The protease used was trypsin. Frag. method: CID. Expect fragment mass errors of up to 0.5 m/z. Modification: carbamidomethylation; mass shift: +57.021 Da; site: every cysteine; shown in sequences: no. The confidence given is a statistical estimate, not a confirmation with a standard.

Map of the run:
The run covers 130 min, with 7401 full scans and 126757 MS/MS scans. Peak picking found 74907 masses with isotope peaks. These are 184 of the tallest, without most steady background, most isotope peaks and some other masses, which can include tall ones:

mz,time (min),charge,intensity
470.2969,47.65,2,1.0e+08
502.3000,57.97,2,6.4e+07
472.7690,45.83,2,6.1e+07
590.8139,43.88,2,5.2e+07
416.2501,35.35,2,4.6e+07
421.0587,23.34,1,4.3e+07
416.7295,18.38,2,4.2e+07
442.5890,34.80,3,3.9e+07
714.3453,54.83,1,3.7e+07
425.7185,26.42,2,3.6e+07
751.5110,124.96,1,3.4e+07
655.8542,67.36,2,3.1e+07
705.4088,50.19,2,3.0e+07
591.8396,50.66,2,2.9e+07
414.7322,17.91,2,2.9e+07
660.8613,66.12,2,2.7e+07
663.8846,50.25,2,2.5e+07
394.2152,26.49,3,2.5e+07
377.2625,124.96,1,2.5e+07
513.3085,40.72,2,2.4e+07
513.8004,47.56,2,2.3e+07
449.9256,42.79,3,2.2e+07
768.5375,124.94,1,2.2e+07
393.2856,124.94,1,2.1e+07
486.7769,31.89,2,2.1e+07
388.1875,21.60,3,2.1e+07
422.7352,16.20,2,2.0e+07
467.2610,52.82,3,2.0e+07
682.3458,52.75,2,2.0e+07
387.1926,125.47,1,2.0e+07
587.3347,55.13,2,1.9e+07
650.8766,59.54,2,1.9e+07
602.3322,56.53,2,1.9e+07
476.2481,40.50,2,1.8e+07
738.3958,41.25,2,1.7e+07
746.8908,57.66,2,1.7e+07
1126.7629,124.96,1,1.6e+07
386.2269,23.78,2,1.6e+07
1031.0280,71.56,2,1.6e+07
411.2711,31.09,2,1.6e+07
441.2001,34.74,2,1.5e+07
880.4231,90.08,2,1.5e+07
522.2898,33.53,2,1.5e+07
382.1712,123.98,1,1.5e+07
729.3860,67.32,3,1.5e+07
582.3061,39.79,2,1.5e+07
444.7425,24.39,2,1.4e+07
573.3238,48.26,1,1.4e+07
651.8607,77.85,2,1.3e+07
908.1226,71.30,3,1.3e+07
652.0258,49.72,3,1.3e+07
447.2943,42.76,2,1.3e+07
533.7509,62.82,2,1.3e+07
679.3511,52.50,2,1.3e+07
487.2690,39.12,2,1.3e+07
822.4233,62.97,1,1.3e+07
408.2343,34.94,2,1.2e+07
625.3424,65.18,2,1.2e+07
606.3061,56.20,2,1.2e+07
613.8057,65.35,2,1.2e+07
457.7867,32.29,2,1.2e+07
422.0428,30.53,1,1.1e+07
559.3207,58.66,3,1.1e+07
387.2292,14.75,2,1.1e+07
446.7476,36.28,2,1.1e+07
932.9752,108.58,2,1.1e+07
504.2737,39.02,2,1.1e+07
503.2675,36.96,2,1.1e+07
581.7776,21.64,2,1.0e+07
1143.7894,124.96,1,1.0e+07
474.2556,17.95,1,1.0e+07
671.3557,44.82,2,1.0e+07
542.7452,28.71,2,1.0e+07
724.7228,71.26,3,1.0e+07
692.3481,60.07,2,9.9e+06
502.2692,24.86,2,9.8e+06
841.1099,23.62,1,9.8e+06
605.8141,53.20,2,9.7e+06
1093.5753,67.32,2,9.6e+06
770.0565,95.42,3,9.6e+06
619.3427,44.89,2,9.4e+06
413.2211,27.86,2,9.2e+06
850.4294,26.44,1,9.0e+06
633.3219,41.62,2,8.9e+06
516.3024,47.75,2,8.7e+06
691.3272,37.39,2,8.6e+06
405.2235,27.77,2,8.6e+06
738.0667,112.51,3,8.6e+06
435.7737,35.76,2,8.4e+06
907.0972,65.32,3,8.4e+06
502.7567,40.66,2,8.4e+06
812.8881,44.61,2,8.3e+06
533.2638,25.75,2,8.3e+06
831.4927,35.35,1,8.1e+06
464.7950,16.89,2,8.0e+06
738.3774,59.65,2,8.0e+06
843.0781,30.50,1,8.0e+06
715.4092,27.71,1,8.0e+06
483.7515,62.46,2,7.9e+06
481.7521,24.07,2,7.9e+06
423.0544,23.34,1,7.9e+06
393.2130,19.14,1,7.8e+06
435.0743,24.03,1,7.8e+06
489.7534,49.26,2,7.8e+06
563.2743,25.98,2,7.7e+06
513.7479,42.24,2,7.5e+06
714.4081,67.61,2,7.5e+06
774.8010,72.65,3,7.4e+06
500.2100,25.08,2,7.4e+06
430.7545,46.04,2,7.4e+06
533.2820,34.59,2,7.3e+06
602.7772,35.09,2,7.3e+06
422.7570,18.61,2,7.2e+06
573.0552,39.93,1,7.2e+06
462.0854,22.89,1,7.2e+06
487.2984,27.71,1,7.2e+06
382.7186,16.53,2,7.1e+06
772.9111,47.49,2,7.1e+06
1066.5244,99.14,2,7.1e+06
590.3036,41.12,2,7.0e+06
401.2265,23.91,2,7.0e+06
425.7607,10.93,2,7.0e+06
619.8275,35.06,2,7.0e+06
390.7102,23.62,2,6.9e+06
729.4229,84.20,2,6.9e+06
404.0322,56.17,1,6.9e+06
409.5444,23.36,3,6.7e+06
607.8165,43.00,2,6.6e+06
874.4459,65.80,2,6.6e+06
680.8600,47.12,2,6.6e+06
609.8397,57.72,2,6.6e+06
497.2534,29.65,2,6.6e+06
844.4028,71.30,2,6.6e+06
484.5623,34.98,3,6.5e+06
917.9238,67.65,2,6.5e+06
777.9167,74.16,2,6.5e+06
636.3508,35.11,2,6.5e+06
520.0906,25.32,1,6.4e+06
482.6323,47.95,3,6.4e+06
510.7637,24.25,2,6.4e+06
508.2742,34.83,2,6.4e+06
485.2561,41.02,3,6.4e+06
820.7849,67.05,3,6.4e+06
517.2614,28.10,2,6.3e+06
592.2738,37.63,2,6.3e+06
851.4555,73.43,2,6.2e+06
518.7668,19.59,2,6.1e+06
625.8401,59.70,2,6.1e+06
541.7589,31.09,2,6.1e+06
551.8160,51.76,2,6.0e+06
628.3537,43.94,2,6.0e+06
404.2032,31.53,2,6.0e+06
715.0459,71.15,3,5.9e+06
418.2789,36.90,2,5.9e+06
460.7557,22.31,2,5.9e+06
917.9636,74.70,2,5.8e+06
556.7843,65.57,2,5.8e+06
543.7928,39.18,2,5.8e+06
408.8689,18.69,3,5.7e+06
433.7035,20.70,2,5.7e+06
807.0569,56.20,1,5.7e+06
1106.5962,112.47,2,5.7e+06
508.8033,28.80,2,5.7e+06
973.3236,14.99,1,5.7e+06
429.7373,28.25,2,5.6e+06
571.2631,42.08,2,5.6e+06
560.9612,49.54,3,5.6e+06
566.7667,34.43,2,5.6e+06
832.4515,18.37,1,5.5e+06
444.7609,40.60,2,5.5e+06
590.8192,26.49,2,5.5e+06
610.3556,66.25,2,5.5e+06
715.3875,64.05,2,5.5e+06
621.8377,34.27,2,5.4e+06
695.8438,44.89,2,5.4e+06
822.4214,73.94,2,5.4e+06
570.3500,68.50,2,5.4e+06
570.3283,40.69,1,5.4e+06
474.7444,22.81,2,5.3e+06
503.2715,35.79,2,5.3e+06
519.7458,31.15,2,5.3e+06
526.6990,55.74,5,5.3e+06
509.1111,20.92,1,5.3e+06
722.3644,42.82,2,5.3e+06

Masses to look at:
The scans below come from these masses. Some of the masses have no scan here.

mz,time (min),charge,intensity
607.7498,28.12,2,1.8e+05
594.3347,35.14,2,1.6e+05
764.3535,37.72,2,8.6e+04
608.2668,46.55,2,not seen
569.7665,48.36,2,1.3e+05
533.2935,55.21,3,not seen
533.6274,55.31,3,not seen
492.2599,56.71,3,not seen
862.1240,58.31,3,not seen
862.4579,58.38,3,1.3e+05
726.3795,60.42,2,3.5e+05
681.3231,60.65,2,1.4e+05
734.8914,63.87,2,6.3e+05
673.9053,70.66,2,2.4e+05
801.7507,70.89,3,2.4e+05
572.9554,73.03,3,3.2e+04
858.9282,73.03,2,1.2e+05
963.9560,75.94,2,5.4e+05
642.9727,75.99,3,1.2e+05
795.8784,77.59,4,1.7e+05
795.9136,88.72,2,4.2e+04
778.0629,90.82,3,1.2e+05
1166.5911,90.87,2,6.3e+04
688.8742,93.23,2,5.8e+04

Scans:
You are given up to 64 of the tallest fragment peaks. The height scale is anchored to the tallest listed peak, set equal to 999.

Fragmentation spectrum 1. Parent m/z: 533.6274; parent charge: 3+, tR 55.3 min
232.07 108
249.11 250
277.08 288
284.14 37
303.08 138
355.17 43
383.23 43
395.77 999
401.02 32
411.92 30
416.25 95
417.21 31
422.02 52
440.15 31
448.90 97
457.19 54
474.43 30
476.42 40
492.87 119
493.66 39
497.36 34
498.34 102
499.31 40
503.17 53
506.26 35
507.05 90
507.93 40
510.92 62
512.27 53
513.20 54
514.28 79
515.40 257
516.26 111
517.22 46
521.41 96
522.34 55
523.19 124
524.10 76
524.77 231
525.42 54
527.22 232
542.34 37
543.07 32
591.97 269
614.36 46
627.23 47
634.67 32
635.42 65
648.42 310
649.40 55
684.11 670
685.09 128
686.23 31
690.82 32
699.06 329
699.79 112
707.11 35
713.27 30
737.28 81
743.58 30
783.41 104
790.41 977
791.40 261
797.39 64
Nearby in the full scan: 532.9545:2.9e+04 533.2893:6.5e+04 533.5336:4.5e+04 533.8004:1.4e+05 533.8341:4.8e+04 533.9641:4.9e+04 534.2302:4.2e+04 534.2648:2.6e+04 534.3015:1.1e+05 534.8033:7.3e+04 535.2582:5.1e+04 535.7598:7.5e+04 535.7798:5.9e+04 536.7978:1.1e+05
Suggested sequence: RLDADDGVAAVVLAGR at M+1
Confidence: very strong
Labelled peaks:
* 684.11 = b14^2
* 648.42 = b13^2
* 591.97 = b12^2
* 515.40 = y5
* 527.22 = precursor-H2O^3
* 303.08 = y3
* 492.87 = b10^2
* 516.26 = y5+i
* 232.07 = y2
* 498.34 = y5-NH3
* 416.25 = y4
* 514.28 = y11^2
* 614.36 = y6
* 499.31 = y5-NH3+i
* 542.34 = b11^2
* 417.21 = y4+i

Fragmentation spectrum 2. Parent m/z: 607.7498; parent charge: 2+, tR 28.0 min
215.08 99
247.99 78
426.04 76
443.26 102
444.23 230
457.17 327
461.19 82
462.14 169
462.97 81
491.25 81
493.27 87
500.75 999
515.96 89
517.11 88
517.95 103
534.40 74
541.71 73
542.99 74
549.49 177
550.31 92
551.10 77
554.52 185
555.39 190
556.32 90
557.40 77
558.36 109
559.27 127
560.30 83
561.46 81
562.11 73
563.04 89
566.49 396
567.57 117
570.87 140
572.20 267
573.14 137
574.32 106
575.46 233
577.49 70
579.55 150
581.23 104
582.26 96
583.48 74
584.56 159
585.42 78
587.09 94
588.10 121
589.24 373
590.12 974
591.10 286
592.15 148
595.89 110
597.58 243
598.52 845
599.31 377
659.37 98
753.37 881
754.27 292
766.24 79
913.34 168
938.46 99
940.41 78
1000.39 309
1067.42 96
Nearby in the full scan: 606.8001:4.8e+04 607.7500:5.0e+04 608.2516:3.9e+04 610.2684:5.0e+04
Suggested sequence: DVSCPYCASR
Confidence: very strong
Labelled peaks:
* 500.75 = y8^2
* 753.37 = y6
* 598.52 = precursor-H2O^2
* 457.17 = y7^2
* 1000.39 = y8
* 754.27 = y6+i
* 444.23 = b4-H2O
* 462.14 = b4
* 913.34 = y7
* 559.27 = b5
* 215.08 = b2
* 493.27 = y4

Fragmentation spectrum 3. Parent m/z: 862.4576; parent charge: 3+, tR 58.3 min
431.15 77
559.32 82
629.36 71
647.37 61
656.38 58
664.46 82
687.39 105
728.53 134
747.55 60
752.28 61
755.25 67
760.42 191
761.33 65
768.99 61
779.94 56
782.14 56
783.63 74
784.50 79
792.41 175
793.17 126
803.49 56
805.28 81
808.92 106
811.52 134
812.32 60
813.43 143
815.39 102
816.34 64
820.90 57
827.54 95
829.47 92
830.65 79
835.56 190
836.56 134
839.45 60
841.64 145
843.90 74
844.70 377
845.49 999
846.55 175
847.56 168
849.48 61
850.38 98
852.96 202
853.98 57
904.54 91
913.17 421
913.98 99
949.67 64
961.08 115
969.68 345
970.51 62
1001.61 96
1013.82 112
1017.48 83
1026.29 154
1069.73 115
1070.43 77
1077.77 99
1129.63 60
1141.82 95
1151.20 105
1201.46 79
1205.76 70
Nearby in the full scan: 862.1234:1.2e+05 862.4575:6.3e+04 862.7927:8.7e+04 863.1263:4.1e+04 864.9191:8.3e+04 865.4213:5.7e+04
Suggested sequence: AIVYSIILQQQQQQQQQQQQR at M+1
Confidence: very strong
Labelled peaks:
* 845.49 = a8
* 913.17 = y14^2
* 969.68 = y15^2
* 760.42 = b7
* 792.41 = y12^2
* 1026.29 = y16^2
* 728.53 = y11^2
* 1069.73 = y17^2
* 1013.82 = b17^2
* 687.39 = y5
* 1151.20 = y18^2
* 815.39 = y6
* 1077.77 = b18^2
* 1001.61 = b9
* 1141.82 = b19^2
* 664.46 = y10^2
* 559.32 = y4
* 431.15 = y3
* 1205.76 = b20^2
* 761.33 = b7+i
* 816.34 = y6+i
* 949.67 = b16^2
* 647.37 = b6
* 1129.63 = b10

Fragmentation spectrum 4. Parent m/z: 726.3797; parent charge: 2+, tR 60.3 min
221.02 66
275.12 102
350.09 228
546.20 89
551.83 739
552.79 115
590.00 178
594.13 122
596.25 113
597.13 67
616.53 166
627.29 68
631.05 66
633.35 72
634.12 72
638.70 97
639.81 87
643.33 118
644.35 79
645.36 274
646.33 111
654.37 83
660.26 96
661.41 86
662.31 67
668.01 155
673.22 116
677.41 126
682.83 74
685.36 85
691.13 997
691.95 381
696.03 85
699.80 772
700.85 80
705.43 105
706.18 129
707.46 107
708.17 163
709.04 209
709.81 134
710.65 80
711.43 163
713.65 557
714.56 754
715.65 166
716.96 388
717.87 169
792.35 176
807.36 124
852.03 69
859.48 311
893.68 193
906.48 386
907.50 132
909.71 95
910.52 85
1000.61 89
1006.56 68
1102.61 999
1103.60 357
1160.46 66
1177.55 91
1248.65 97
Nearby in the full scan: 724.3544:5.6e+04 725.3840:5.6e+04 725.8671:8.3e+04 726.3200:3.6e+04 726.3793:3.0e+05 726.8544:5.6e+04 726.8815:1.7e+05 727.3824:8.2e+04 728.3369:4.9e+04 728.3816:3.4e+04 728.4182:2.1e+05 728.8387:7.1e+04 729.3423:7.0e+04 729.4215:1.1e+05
Suggested sequence: YGEPVNFGTLVAGK
Confidence: very strong
Labelled peaks:
* 1102.61 = y11
* 551.83 = y11^2
* 716.96 = precursor-H2O^2
* 906.48 = y9
* 1103.60 = y11+i
* 645.36 = y7
* 350.09 = b3
* 792.35 = y8
* 616.53 = y12^2
* 907.50 = y9+i
* 807.36 = b7
* 643.33 = b6-NH3
* 646.33 = y7+i
* 275.12 = y3
* 1248.65 = b12
* 660.26 = b6
* 1177.55 = b11
* 546.20 = b5
* 627.29 = y7-H2O
* 1160.46 = b11-NH3
* 221.02 = b2

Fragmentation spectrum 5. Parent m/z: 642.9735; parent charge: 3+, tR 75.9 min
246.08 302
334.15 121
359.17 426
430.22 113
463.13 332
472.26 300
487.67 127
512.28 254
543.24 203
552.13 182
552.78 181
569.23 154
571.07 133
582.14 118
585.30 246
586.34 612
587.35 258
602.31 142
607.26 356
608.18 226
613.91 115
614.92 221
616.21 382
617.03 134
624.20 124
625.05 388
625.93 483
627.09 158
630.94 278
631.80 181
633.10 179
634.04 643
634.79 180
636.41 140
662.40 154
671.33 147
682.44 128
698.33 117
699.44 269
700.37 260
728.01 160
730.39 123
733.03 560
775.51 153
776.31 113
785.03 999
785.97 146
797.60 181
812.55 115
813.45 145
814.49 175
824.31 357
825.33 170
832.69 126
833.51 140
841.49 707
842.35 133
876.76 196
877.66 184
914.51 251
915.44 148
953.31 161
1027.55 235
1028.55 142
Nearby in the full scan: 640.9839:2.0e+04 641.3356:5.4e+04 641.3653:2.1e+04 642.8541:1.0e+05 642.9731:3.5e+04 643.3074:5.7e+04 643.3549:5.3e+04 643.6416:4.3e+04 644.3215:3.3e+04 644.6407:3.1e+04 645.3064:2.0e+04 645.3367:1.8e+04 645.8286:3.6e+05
Suggested sequence: FWEPTYEDCLNLIAR
Confidence: very strong
Labelled peaks:
* 785.03 = b12^2
* 841.49 = b13^2
* 634.04 = y10^2
* 586.34 = y5
* 733.03 = y12^2
* 359.17 = y3
* 824.31 = b6
* 463.13 = b3
* 246.08 = y2
* 472.26 = y4
* 699.44 = y6
* 587.35 = y5+i
* 614.92 = b9^2
* 876.76 = b14^2
* 552.13 = y9^2
* 797.60 = y13^2
* 825.33 = b6+i
* 953.31 = b7
* 662.40 = b10-H2O^2
* 671.33 = b10^2
* 487.67 = y8^2
* 334.15 = b2
* 430.22 = y7^2

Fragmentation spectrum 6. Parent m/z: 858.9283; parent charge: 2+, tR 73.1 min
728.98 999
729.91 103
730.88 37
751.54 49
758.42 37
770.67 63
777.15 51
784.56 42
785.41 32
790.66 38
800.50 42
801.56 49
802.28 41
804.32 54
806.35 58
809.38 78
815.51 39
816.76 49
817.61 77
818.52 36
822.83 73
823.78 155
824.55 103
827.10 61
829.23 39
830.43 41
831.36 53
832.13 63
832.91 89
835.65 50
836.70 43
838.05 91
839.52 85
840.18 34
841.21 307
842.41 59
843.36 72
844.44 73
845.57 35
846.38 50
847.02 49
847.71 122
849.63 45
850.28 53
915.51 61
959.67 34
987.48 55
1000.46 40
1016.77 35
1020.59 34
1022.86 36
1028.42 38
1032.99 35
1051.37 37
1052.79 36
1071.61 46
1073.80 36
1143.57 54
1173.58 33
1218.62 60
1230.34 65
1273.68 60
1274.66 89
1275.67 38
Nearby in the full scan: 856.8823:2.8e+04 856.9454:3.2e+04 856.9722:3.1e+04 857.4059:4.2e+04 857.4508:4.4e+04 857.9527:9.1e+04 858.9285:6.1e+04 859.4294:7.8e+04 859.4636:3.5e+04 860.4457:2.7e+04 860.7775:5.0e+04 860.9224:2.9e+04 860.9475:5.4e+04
Suggested sequence: FLPEGWNDNAIVWR
Confidence: very strong
Labelled peaks:
* 728.98 = y12^2
* 987.48 = y8
* 758.42 = y6

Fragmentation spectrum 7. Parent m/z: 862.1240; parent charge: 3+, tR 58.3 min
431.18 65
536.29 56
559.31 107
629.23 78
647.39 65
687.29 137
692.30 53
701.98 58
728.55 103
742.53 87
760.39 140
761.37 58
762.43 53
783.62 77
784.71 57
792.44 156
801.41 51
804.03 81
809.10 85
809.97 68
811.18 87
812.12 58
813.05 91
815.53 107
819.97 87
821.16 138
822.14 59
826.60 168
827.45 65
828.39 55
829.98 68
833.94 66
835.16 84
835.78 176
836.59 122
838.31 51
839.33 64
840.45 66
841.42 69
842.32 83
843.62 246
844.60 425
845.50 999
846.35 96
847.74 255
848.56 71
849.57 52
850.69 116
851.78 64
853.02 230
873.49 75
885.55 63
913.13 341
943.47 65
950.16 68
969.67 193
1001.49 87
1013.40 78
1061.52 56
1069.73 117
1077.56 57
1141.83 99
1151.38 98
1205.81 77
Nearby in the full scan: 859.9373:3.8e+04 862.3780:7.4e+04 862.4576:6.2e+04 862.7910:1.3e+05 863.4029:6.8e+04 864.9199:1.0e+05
Suggested sequence: AIVYSIILQQQQQQQQQQQQR
Confidence: very strong
Labelled peaks:
* 845.50 = a8
* 913.13 = y14^2
* 969.67 = y15^2
* 792.44 = y12^2
* 760.39 = b7
* 687.29 = y5
* 1069.73 = y17^2
* 559.31 = y4
* 815.53 = y6
* 728.55 = y11^2
* 1141.83 = b19^2
* 1151.38 = y18^2
* 742.53 = b7-H2O
* 1001.49 = b9
* 1205.81 = b20^2
* 873.49 = b8
* 431.18 = y3
* 647.39 = b6
* 943.47 = y7
* 885.55 = b15^2
* 761.37 = b7+i
* 1077.56 = b18^2
* 536.29 = y8^2

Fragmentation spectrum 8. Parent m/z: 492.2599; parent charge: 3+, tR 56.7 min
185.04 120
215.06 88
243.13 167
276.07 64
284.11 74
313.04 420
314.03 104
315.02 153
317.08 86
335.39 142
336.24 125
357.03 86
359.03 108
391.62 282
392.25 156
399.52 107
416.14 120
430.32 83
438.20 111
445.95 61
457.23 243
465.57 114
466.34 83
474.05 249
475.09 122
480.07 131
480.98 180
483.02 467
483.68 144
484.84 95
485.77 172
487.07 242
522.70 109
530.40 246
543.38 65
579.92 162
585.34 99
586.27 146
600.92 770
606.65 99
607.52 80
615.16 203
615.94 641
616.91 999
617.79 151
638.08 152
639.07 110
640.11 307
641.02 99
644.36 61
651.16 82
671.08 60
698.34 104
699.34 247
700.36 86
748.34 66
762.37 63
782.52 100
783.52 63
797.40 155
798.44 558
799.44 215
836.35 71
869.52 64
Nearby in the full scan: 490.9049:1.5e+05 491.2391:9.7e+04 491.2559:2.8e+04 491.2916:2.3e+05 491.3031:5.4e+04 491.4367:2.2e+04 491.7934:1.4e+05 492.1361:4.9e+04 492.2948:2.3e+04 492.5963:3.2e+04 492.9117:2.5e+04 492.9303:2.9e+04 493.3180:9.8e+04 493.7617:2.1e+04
Suggested sequence: QTVSCADILAVAAR
Confidence: moderate
Labelled peaks:
* 530.40 = y10^2 or b10^2
* 579.92 = b11^2
* 416.14 = b4 or y4
* 438.20 = b8^2
* 317.08 = y3
* 651.16 = b13^2
* 762.37 = b7

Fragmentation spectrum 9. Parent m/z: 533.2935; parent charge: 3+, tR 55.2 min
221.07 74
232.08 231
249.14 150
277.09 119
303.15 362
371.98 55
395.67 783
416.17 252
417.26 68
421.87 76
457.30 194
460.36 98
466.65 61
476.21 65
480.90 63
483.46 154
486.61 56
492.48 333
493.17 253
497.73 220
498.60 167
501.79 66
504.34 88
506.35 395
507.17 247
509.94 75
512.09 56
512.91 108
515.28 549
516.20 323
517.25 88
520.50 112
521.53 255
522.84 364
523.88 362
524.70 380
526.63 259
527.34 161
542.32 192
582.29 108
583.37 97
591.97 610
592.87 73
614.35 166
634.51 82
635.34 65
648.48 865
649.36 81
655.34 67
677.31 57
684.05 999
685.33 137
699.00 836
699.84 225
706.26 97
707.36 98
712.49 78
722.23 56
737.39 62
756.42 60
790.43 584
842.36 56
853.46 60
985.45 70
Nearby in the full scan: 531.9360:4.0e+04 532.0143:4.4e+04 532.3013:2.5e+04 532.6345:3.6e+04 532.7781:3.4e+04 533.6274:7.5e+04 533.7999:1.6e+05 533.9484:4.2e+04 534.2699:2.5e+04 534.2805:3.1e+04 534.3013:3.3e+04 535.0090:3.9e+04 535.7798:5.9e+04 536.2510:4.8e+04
Suggested sequence: RLDADDGVAAVVLAGR
Confidence: very strong
Labelled peaks:
* 684.05 = b14^2
* 648.48 = b13^2
* 591.97 = b12^2
* 515.28 = y5
* 303.15 = y3
* 492.48 = b10^2
* 416.17 = y4
* 232.08 = y2
* 542.32 = b11^2
* 614.35 = y6
* 527.34 = precursor-H2O^3
* 685.33 = y7
* 421.87 = b8^2
* 417.26 = y4+i
* 756.42 = y8
* 842.36 = b8

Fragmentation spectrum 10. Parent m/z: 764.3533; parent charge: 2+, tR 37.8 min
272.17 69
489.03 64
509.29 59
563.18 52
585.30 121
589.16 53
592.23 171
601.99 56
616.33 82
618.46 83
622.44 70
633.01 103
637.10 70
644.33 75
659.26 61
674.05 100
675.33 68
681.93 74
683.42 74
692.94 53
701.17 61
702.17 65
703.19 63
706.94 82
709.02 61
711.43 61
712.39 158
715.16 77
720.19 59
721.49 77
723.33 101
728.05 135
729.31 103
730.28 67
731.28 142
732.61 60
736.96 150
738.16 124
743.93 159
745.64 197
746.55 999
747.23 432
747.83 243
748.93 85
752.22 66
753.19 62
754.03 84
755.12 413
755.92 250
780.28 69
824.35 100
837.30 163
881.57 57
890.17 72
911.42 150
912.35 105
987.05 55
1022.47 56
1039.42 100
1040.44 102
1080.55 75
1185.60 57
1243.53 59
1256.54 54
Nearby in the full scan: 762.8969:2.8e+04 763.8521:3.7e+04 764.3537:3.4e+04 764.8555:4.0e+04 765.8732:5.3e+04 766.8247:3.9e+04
Suggested sequence: MNELQSSLDSSTSK at M+1
Confidence: moderate
Labelled peaks:
* 755.12 = precursor-H2O^2
* 911.42 = y9
* 912.35 = y9+i
* 824.35 = y8
* 1039.42 = y10
* 616.33 = b5
* 675.33 = a6
* 509.29 = y5
* 1022.47 = y10-NH3

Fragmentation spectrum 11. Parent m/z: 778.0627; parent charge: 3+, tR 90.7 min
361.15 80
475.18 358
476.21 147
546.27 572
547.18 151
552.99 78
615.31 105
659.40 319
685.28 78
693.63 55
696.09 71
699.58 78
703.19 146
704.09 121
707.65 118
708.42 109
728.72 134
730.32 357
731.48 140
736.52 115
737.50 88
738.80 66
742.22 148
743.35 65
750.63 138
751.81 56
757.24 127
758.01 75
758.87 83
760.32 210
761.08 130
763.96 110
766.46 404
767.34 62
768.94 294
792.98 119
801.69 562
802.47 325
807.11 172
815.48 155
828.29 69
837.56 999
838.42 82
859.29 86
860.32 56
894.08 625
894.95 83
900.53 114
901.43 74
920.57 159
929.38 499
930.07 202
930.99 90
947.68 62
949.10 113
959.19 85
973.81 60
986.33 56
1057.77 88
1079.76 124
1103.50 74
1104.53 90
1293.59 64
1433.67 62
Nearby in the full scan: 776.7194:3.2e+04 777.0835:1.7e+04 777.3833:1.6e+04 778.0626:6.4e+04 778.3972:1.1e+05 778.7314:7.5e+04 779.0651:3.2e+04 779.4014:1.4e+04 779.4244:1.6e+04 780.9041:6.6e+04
Suggested sequence: AFSGLGGLGVDEPTMVAALANWR
Confidence: very strong
Labelled peaks:
* 837.56 = b18^2
* 894.08 = b19^2
* 546.27 = y4
* 801.69 = b17^2
* 929.38 = b20^2 or y18^2
* 766.46 = b16^2
* 475.18 = y3
* 730.32 = y6
* 659.40 = y5
* 760.32 = b9
* 920.57 = b20-H2O^2 or y18-NH3^2
* 815.48 = y15^2
* 547.18 = y4+i
* 703.19 = b8
* 731.48 = y6+i
* 1079.76 = b22^2
* 792.98 = b17-H2O^2
* 900.53 = y8 or y17^2
* 615.31 = y11^2
* 1057.77 = y21^2
* 859.29 = b10
* 361.15 = y2
* 685.28 = b8-H2O
* 1103.50 = b12
* 828.29 = b18-H2O^2
* 986.33 = b21^2
* 860.32 = b10+i

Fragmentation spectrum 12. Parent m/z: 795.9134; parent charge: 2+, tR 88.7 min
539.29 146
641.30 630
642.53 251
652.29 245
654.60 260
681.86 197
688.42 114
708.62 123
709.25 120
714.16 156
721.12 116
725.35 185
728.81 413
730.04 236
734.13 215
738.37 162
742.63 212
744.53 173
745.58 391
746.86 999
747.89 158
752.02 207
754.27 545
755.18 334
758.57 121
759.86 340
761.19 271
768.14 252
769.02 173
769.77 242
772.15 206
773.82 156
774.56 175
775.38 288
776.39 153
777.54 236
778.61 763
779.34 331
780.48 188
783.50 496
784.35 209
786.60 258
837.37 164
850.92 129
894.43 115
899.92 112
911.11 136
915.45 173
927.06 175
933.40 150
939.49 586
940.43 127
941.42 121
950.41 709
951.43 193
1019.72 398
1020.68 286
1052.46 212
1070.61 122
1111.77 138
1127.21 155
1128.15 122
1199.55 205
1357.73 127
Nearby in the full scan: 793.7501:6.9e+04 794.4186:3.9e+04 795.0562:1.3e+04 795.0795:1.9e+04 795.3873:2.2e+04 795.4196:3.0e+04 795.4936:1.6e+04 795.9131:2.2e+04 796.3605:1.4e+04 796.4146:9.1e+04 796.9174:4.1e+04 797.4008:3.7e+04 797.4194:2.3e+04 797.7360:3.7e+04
Suggested sequence: DLYFLGQLPYFSK
Confidence: very strong
Labelled peaks:
* 950.41 = b8
* 641.30 = y5
* 939.49 = y8
* 754.27 = y6
* 755.18 = y6+i
* 652.29 = b5
* 1052.46 = y9
* 1199.55 = y10
* 681.86 = y11^2
* 951.43 = b8+i
* 837.37 = b7
* 738.37 = y12^2
* 933.40 = b8-NH3
* 539.29 = b4
* 1357.73 = b11
* 940.43 = y8+i
* 709.25 = b6

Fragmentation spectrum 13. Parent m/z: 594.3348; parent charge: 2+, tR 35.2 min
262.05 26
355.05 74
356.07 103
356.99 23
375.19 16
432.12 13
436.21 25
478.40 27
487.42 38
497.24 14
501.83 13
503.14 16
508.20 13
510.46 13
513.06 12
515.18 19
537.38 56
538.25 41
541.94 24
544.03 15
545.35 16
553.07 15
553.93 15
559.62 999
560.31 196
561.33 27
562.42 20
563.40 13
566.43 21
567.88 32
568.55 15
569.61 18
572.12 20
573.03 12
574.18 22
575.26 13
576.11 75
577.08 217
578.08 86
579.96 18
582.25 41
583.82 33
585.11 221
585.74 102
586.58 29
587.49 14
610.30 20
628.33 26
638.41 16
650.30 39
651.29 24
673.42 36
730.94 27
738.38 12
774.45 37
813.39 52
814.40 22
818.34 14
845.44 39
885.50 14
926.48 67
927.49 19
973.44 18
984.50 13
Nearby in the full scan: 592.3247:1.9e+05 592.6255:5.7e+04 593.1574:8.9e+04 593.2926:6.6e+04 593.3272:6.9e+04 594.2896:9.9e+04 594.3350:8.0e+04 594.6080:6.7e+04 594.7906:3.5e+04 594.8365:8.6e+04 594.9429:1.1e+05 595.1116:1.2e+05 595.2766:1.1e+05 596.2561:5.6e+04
Suggested sequence: LTQATLGAEVGK
Confidence: very strong
Labelled peaks:
* 585.11 = precursor-H2O^2
* 560.31 = y6
* 845.44 = y9
* 774.45 = y8
* 673.42 = y7
* 561.33 = y6+i
* 628.33 = b6
* 610.30 = b6-H2O

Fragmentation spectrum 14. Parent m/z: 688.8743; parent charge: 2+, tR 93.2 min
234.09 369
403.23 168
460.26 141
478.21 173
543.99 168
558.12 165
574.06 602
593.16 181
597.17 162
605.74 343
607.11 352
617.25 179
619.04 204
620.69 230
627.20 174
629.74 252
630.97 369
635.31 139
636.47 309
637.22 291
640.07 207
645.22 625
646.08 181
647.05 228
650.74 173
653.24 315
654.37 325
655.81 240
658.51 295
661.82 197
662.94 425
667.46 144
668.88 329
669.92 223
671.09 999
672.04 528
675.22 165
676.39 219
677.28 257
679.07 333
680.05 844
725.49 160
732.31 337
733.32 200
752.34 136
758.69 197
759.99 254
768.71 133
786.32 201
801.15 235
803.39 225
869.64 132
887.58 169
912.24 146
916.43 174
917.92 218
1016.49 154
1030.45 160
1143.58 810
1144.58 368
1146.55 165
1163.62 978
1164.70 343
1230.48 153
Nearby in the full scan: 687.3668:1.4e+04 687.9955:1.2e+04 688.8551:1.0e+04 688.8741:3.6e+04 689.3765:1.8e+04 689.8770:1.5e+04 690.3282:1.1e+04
Suggested sequence: NVFEELANLLSK
Confidence: very strong
Labelled peaks:
* 1163.62 = y10
* 680.05 = precursor-H2O^2
* 1143.58 = b10
* 645.22 = y6
* 234.09 = y2
* 1144.58 = b10+i
* 1164.70 = y10+i
* 732.31 = b6
* 803.39 = b7
* 786.32 = b7-NH3
* 733.32 = b6+i
* 646.08 = y6+i
* 887.58 = y8
* 1146.55 = y10-NH3
* 1030.45 = b9
* 1016.49 = y9
* 1230.48 = b11
* 460.26 = y4

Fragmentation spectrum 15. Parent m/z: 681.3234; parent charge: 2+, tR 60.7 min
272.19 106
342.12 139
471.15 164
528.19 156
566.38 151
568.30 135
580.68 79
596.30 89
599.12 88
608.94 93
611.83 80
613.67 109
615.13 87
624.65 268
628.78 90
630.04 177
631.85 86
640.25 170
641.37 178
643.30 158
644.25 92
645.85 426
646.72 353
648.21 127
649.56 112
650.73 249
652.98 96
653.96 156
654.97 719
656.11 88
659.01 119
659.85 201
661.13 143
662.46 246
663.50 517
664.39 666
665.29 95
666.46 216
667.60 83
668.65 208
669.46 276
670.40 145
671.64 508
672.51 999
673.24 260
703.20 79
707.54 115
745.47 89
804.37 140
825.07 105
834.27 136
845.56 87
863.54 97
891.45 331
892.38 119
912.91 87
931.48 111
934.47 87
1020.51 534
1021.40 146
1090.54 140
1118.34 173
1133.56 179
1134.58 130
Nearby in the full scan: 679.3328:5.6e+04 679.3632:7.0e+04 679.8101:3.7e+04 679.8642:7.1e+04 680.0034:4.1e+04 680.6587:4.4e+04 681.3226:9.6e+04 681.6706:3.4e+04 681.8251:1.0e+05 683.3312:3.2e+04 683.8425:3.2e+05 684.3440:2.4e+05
Suggested sequence: NNLESYIYSMK
Confidence: very strong
Labelled peaks:
* 672.51 = precursor-H2O^2
* 1020.51 = y8
* 891.45 = y7
* 1133.56 = y9
* 641.37 = y5
* 471.15 = b4
* 528.19 = y4
* 1021.40 = y8+i
* 804.37 = y6
* 342.12 = b3
* 1134.58 = y9+i
* 892.38 = y7+i
* 703.20 = b6-H2O

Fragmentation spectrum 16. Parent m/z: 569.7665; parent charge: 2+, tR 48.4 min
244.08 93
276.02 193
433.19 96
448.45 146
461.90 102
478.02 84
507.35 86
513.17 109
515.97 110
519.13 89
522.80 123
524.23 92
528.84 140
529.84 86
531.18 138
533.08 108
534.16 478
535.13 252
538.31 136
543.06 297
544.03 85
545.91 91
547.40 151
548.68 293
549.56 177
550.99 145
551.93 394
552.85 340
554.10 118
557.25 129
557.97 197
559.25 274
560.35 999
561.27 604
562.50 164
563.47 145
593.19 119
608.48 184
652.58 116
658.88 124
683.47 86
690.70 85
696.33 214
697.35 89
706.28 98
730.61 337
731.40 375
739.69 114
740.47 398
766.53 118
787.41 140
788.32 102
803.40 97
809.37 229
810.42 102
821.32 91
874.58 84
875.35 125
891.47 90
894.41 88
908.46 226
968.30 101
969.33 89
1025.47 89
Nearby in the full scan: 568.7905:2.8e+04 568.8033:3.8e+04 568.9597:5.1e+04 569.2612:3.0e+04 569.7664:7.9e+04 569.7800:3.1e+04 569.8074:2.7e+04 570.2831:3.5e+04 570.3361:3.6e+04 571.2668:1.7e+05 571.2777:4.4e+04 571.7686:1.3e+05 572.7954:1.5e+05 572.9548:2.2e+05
Suggested sequence: IGFDLDSDEK
Confidence: very strong
Labelled peaks:
* 560.35 = precursor-H2O^2
* 276.02 = y2
* 593.19 = y5
* 968.30 = y8
* 706.28 = y6
* 433.19 = b4
* 821.32 = y7
* 1025.47 = y9
* 478.02 = y4

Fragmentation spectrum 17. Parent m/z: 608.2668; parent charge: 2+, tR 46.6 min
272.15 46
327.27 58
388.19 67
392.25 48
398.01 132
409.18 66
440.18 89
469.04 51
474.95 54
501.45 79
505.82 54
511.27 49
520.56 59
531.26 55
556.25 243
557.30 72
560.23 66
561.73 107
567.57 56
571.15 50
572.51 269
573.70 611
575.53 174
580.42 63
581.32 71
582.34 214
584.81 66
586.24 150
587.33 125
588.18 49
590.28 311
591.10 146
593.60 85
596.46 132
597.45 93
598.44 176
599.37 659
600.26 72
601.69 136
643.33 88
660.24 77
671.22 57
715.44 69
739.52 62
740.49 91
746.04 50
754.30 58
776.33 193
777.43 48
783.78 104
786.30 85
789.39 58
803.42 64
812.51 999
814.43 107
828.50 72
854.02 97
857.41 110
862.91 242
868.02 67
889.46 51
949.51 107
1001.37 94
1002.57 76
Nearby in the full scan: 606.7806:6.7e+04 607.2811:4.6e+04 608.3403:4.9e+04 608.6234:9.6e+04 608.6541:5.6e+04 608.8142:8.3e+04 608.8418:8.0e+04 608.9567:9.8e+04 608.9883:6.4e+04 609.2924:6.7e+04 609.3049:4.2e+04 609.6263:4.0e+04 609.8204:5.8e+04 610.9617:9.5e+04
Suggested sequence: VDGSADDFSFR
Confidence: very strong
Labelled peaks:
* 599.37 = precursor-H2O^2
* 556.25 = y4
* 857.41 = y7
* 1001.37 = y9
* 786.30 = y6
* 660.24 = b7
* 557.30 = y4+i
* 409.18 = y3
* 789.39 = b8-H2O
* 671.22 = y5
* 392.25 = y3-NH3
* 272.15 = b3

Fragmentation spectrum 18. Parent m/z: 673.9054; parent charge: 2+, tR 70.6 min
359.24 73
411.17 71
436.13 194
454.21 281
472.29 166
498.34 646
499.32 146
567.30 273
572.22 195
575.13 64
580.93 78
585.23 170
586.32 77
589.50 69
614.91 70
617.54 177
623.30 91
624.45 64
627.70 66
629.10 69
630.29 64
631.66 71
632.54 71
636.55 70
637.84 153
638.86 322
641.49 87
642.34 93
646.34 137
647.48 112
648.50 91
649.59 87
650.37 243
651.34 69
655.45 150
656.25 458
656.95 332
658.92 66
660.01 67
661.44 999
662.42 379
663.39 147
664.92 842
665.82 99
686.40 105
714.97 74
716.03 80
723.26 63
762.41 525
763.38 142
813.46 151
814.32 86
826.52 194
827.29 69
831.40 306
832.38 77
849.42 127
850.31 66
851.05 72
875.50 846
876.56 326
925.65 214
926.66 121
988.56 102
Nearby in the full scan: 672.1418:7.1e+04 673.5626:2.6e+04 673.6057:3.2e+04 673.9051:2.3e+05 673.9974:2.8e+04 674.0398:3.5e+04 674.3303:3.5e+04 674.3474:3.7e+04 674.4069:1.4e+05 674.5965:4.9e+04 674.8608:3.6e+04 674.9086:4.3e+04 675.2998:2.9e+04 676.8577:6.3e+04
Suggested sequence: SVATILTYPLIR
Confidence: very strong
Labelled peaks:
* 661.44 = y5
* 875.50 = y7
* 664.92 = precursor-H2O^2
* 498.34 = y4
* 762.41 = y6
* 662.42 = y5+i
* 876.56 = y7+i
* 831.40 = b8-H2O
* 454.21 = b5-H2O
* 567.30 = b6-H2O
* 585.23 = b6
* 472.29 = b5
* 499.32 = y4+i
* 763.38 = y6+i
* 849.42 = b8
* 686.40 = b7
* 988.56 = y8
* 580.93 = y10^2
* 586.32 = b6+i
* 832.38 = b8-H2O+i
* 359.24 = b4
* 850.31 = b8+i

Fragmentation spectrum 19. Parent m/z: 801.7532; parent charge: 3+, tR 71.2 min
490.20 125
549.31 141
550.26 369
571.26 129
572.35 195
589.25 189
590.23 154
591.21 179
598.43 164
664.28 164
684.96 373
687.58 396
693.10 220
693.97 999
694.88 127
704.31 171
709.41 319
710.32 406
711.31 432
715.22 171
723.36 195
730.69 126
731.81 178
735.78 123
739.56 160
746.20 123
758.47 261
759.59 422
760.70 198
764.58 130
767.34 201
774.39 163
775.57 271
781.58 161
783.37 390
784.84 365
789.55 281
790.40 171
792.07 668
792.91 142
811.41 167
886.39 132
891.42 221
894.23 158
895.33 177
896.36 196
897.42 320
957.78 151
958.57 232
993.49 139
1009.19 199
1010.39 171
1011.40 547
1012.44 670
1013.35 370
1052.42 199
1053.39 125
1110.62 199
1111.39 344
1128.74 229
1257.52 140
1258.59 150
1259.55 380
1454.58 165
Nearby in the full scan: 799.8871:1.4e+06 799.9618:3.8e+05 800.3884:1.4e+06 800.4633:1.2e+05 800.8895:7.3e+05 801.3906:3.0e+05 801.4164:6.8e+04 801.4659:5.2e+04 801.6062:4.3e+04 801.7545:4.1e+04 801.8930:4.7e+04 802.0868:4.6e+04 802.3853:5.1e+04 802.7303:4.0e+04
Suggested sequence: TPASPPSPAAAAAAAAAAAAQQAAAQAK at M+1
Confidence: weak
Labelled peaks:
* 687.58 = y7 or b17^2
* 550.26 = y12^2
* 1128.74 = b27^2
* 572.35 = b14-H2O^2
* 723.36 = b18^2
* 1454.58 = y17
* 993.49 = b24^2
* 886.39 = y9

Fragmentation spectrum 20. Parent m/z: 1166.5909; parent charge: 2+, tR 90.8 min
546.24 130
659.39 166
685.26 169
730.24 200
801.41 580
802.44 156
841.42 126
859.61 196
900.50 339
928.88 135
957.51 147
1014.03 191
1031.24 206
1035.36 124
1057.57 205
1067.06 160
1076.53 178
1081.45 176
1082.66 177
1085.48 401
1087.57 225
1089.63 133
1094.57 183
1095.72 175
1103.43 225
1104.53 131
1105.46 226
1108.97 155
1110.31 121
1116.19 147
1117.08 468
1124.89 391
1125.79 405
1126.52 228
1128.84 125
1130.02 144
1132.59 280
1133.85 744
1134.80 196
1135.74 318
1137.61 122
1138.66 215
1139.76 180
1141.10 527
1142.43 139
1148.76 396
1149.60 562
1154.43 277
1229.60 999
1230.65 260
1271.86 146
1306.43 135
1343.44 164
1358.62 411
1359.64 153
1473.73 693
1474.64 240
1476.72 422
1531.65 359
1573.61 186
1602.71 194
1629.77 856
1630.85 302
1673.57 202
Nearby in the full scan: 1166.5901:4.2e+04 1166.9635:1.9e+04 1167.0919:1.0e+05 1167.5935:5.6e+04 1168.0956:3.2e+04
The same neutral mass as scan 11, at another charge and at about the same time. Recurring here: that scan's b12, y4, y5, y6 and y21^2.
Suggested sequence: AFSGLGGLGVDEPTMVAALANWR
Confidence: very strong
Labelled peaks:
* 1229.60 = y11
* 1629.77 = y15
* 1473.73 = y13
* 801.41 = y7
* 1358.62 = y12
* 1085.48 = b12-H2O
* 1531.65 = b16
* 900.50 = y8
* 1630.85 = y15+i
* 1132.59 = y10
* 1230.65 = y11+i
* 1474.64 = y13+i
* 1103.43 = b12
* 1057.57 = y21^2
* 730.24 = y6
* 1602.71 = b17
* 1014.03 = y20^2
* 685.26 = b8-H2O
* 659.39 = y5
* 802.44 = y7+i
* 1359.64 = y12+i
* 928.88 = y18^2
* 1104.53 = b12+i
* 546.24 = y4
* 841.42 = b10-H2O

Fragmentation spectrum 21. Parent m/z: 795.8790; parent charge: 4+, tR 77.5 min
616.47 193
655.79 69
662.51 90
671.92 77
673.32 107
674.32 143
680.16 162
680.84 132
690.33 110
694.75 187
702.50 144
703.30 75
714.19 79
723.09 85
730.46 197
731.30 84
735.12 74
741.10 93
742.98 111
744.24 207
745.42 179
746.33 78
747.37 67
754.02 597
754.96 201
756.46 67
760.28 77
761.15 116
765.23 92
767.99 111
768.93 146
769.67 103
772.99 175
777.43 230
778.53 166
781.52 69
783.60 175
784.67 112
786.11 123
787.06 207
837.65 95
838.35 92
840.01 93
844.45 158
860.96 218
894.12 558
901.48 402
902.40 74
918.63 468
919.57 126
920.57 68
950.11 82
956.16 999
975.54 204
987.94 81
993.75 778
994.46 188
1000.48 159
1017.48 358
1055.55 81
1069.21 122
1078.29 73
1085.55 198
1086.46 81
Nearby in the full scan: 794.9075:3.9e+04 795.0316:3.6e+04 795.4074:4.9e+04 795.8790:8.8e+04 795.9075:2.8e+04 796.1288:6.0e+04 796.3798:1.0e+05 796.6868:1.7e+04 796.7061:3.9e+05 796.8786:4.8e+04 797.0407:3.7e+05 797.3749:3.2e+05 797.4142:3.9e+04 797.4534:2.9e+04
Suggested sequence: MALWYEHLGMLDDVFQRPESVECVQK
Confidence: very strong
Labelled peaks:
* 956.16 = y23^3
* 993.75 = y24^3
* 754.02 = y12^2
* 894.12 = y22^3
* 918.63 = y15^2
* 1017.48 = y25^3
* 860.96 = y14^2
* 1069.21 = y18^2

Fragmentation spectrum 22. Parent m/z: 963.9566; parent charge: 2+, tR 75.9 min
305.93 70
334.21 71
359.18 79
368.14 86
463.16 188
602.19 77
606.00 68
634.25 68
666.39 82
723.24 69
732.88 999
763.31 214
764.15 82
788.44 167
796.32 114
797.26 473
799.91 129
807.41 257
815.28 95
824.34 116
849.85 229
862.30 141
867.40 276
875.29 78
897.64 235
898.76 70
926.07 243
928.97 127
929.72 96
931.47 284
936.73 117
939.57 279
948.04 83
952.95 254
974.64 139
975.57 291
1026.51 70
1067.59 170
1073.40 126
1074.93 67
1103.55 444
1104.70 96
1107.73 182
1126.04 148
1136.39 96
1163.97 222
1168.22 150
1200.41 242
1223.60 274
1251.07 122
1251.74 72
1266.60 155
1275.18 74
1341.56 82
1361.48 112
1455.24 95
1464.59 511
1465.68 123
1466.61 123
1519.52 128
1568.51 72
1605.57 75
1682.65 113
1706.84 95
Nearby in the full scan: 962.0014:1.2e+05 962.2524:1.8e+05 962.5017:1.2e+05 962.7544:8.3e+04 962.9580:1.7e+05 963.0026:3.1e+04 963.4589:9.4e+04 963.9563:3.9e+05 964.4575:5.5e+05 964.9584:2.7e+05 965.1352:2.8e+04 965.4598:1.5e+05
The same neutral mass as scan 5, at another charge and at about the same time. Recurring here: that scan's b2, b3, b6, y3, y10^2, y12^2 and y13^2.
Suggested sequence: FWEPTYEDCLNLIAR
Confidence: very strong
Labelled peaks:
* 732.88 = y12^2
* 1464.59 = y12
* 797.26 = y13^2
* 1103.55 = y9
* 1200.41 = a9
* 463.16 = b3
* 788.44 = y13-H2O^2
* 1266.60 = y10
* 1465.68 = y12+i
* 824.34 = b6
* 796.32 = a6
* 1104.70 = y9+i
* 1341.56 = b10
* 359.18 = y3
* 1568.51 = b12
* 334.21 = b2
* 634.25 = y10^2

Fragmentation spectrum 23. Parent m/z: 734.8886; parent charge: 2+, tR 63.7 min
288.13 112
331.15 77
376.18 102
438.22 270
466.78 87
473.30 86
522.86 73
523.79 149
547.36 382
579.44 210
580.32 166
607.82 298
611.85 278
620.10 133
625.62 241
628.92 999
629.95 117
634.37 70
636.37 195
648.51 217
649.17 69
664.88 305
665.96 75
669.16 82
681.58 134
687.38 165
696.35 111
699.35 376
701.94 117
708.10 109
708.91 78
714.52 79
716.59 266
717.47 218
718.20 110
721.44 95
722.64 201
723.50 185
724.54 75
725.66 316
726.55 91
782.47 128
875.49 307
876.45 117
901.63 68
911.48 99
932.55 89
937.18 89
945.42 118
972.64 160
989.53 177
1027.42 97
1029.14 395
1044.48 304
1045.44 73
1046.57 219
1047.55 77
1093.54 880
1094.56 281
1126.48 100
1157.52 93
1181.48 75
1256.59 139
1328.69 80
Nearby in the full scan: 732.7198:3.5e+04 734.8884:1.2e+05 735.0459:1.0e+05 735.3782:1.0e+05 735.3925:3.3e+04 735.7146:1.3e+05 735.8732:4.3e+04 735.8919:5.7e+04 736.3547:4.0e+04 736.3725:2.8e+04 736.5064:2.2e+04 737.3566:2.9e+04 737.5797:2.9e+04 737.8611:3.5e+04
Suggested sequence: VLYPTLTDYDIR
Confidence: moderate
Labelled peaks:
* 628.92 = y10^2
* 1093.54 = y9
* 547.36 = y9^2
* 725.66 = precursor-H2O^2
* 1094.56 = y9+i
* 687.38 = b6
* 1256.59 = y10
* 782.47 = y6
* 288.13 = y2
* 376.18 = b3
* 473.30 = b4
* 1181.48 = b10

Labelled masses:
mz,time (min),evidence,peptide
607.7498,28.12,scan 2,DVSCPYCASR
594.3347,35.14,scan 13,LTQATLGAEVGK
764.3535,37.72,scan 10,MNELQSSLDSSTSK at M+1 (uncertain)
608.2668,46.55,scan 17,VDGSADDFSFR
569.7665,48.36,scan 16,IGFDLDSDEK
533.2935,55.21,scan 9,RLDADDGVAAVVLAGR
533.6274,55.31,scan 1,RLDADDGVAAVVLAGR at M+1
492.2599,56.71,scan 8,QTVSCADILAVAAR (uncertain)
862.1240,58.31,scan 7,AIVYSIILQQQQQQQQQQQQR
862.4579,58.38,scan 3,AIVYSIILQQQQQQQQQQQQR at M+1
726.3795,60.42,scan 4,YGEPVNFGTLVAGK
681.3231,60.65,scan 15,NNLESYIYSMK
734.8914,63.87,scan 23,VLYPTLTDYDIR (uncertain)
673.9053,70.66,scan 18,SVATILTYPLIR
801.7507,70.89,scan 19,TPASPPSPAAAAAAAAAAAAQQAAAQAK at M+1 (uncertain)
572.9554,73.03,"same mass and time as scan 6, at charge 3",FLPEGWNDNAIVWR
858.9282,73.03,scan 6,FLPEGWNDNAIVWR
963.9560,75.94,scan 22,FWEPTYEDCLNLIAR
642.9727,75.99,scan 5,FWEPTYEDCLNLIAR
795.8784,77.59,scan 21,MALWYEHLGMLDDVFQRPESVECVQK
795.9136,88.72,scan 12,DLYFLGQLPYFSK
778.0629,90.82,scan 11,AFSGLGGLGVDEPTMVAALANWR
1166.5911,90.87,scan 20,AFSGLGGLGVDEPTMVAALANWR
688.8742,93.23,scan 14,NVFEELANLLSK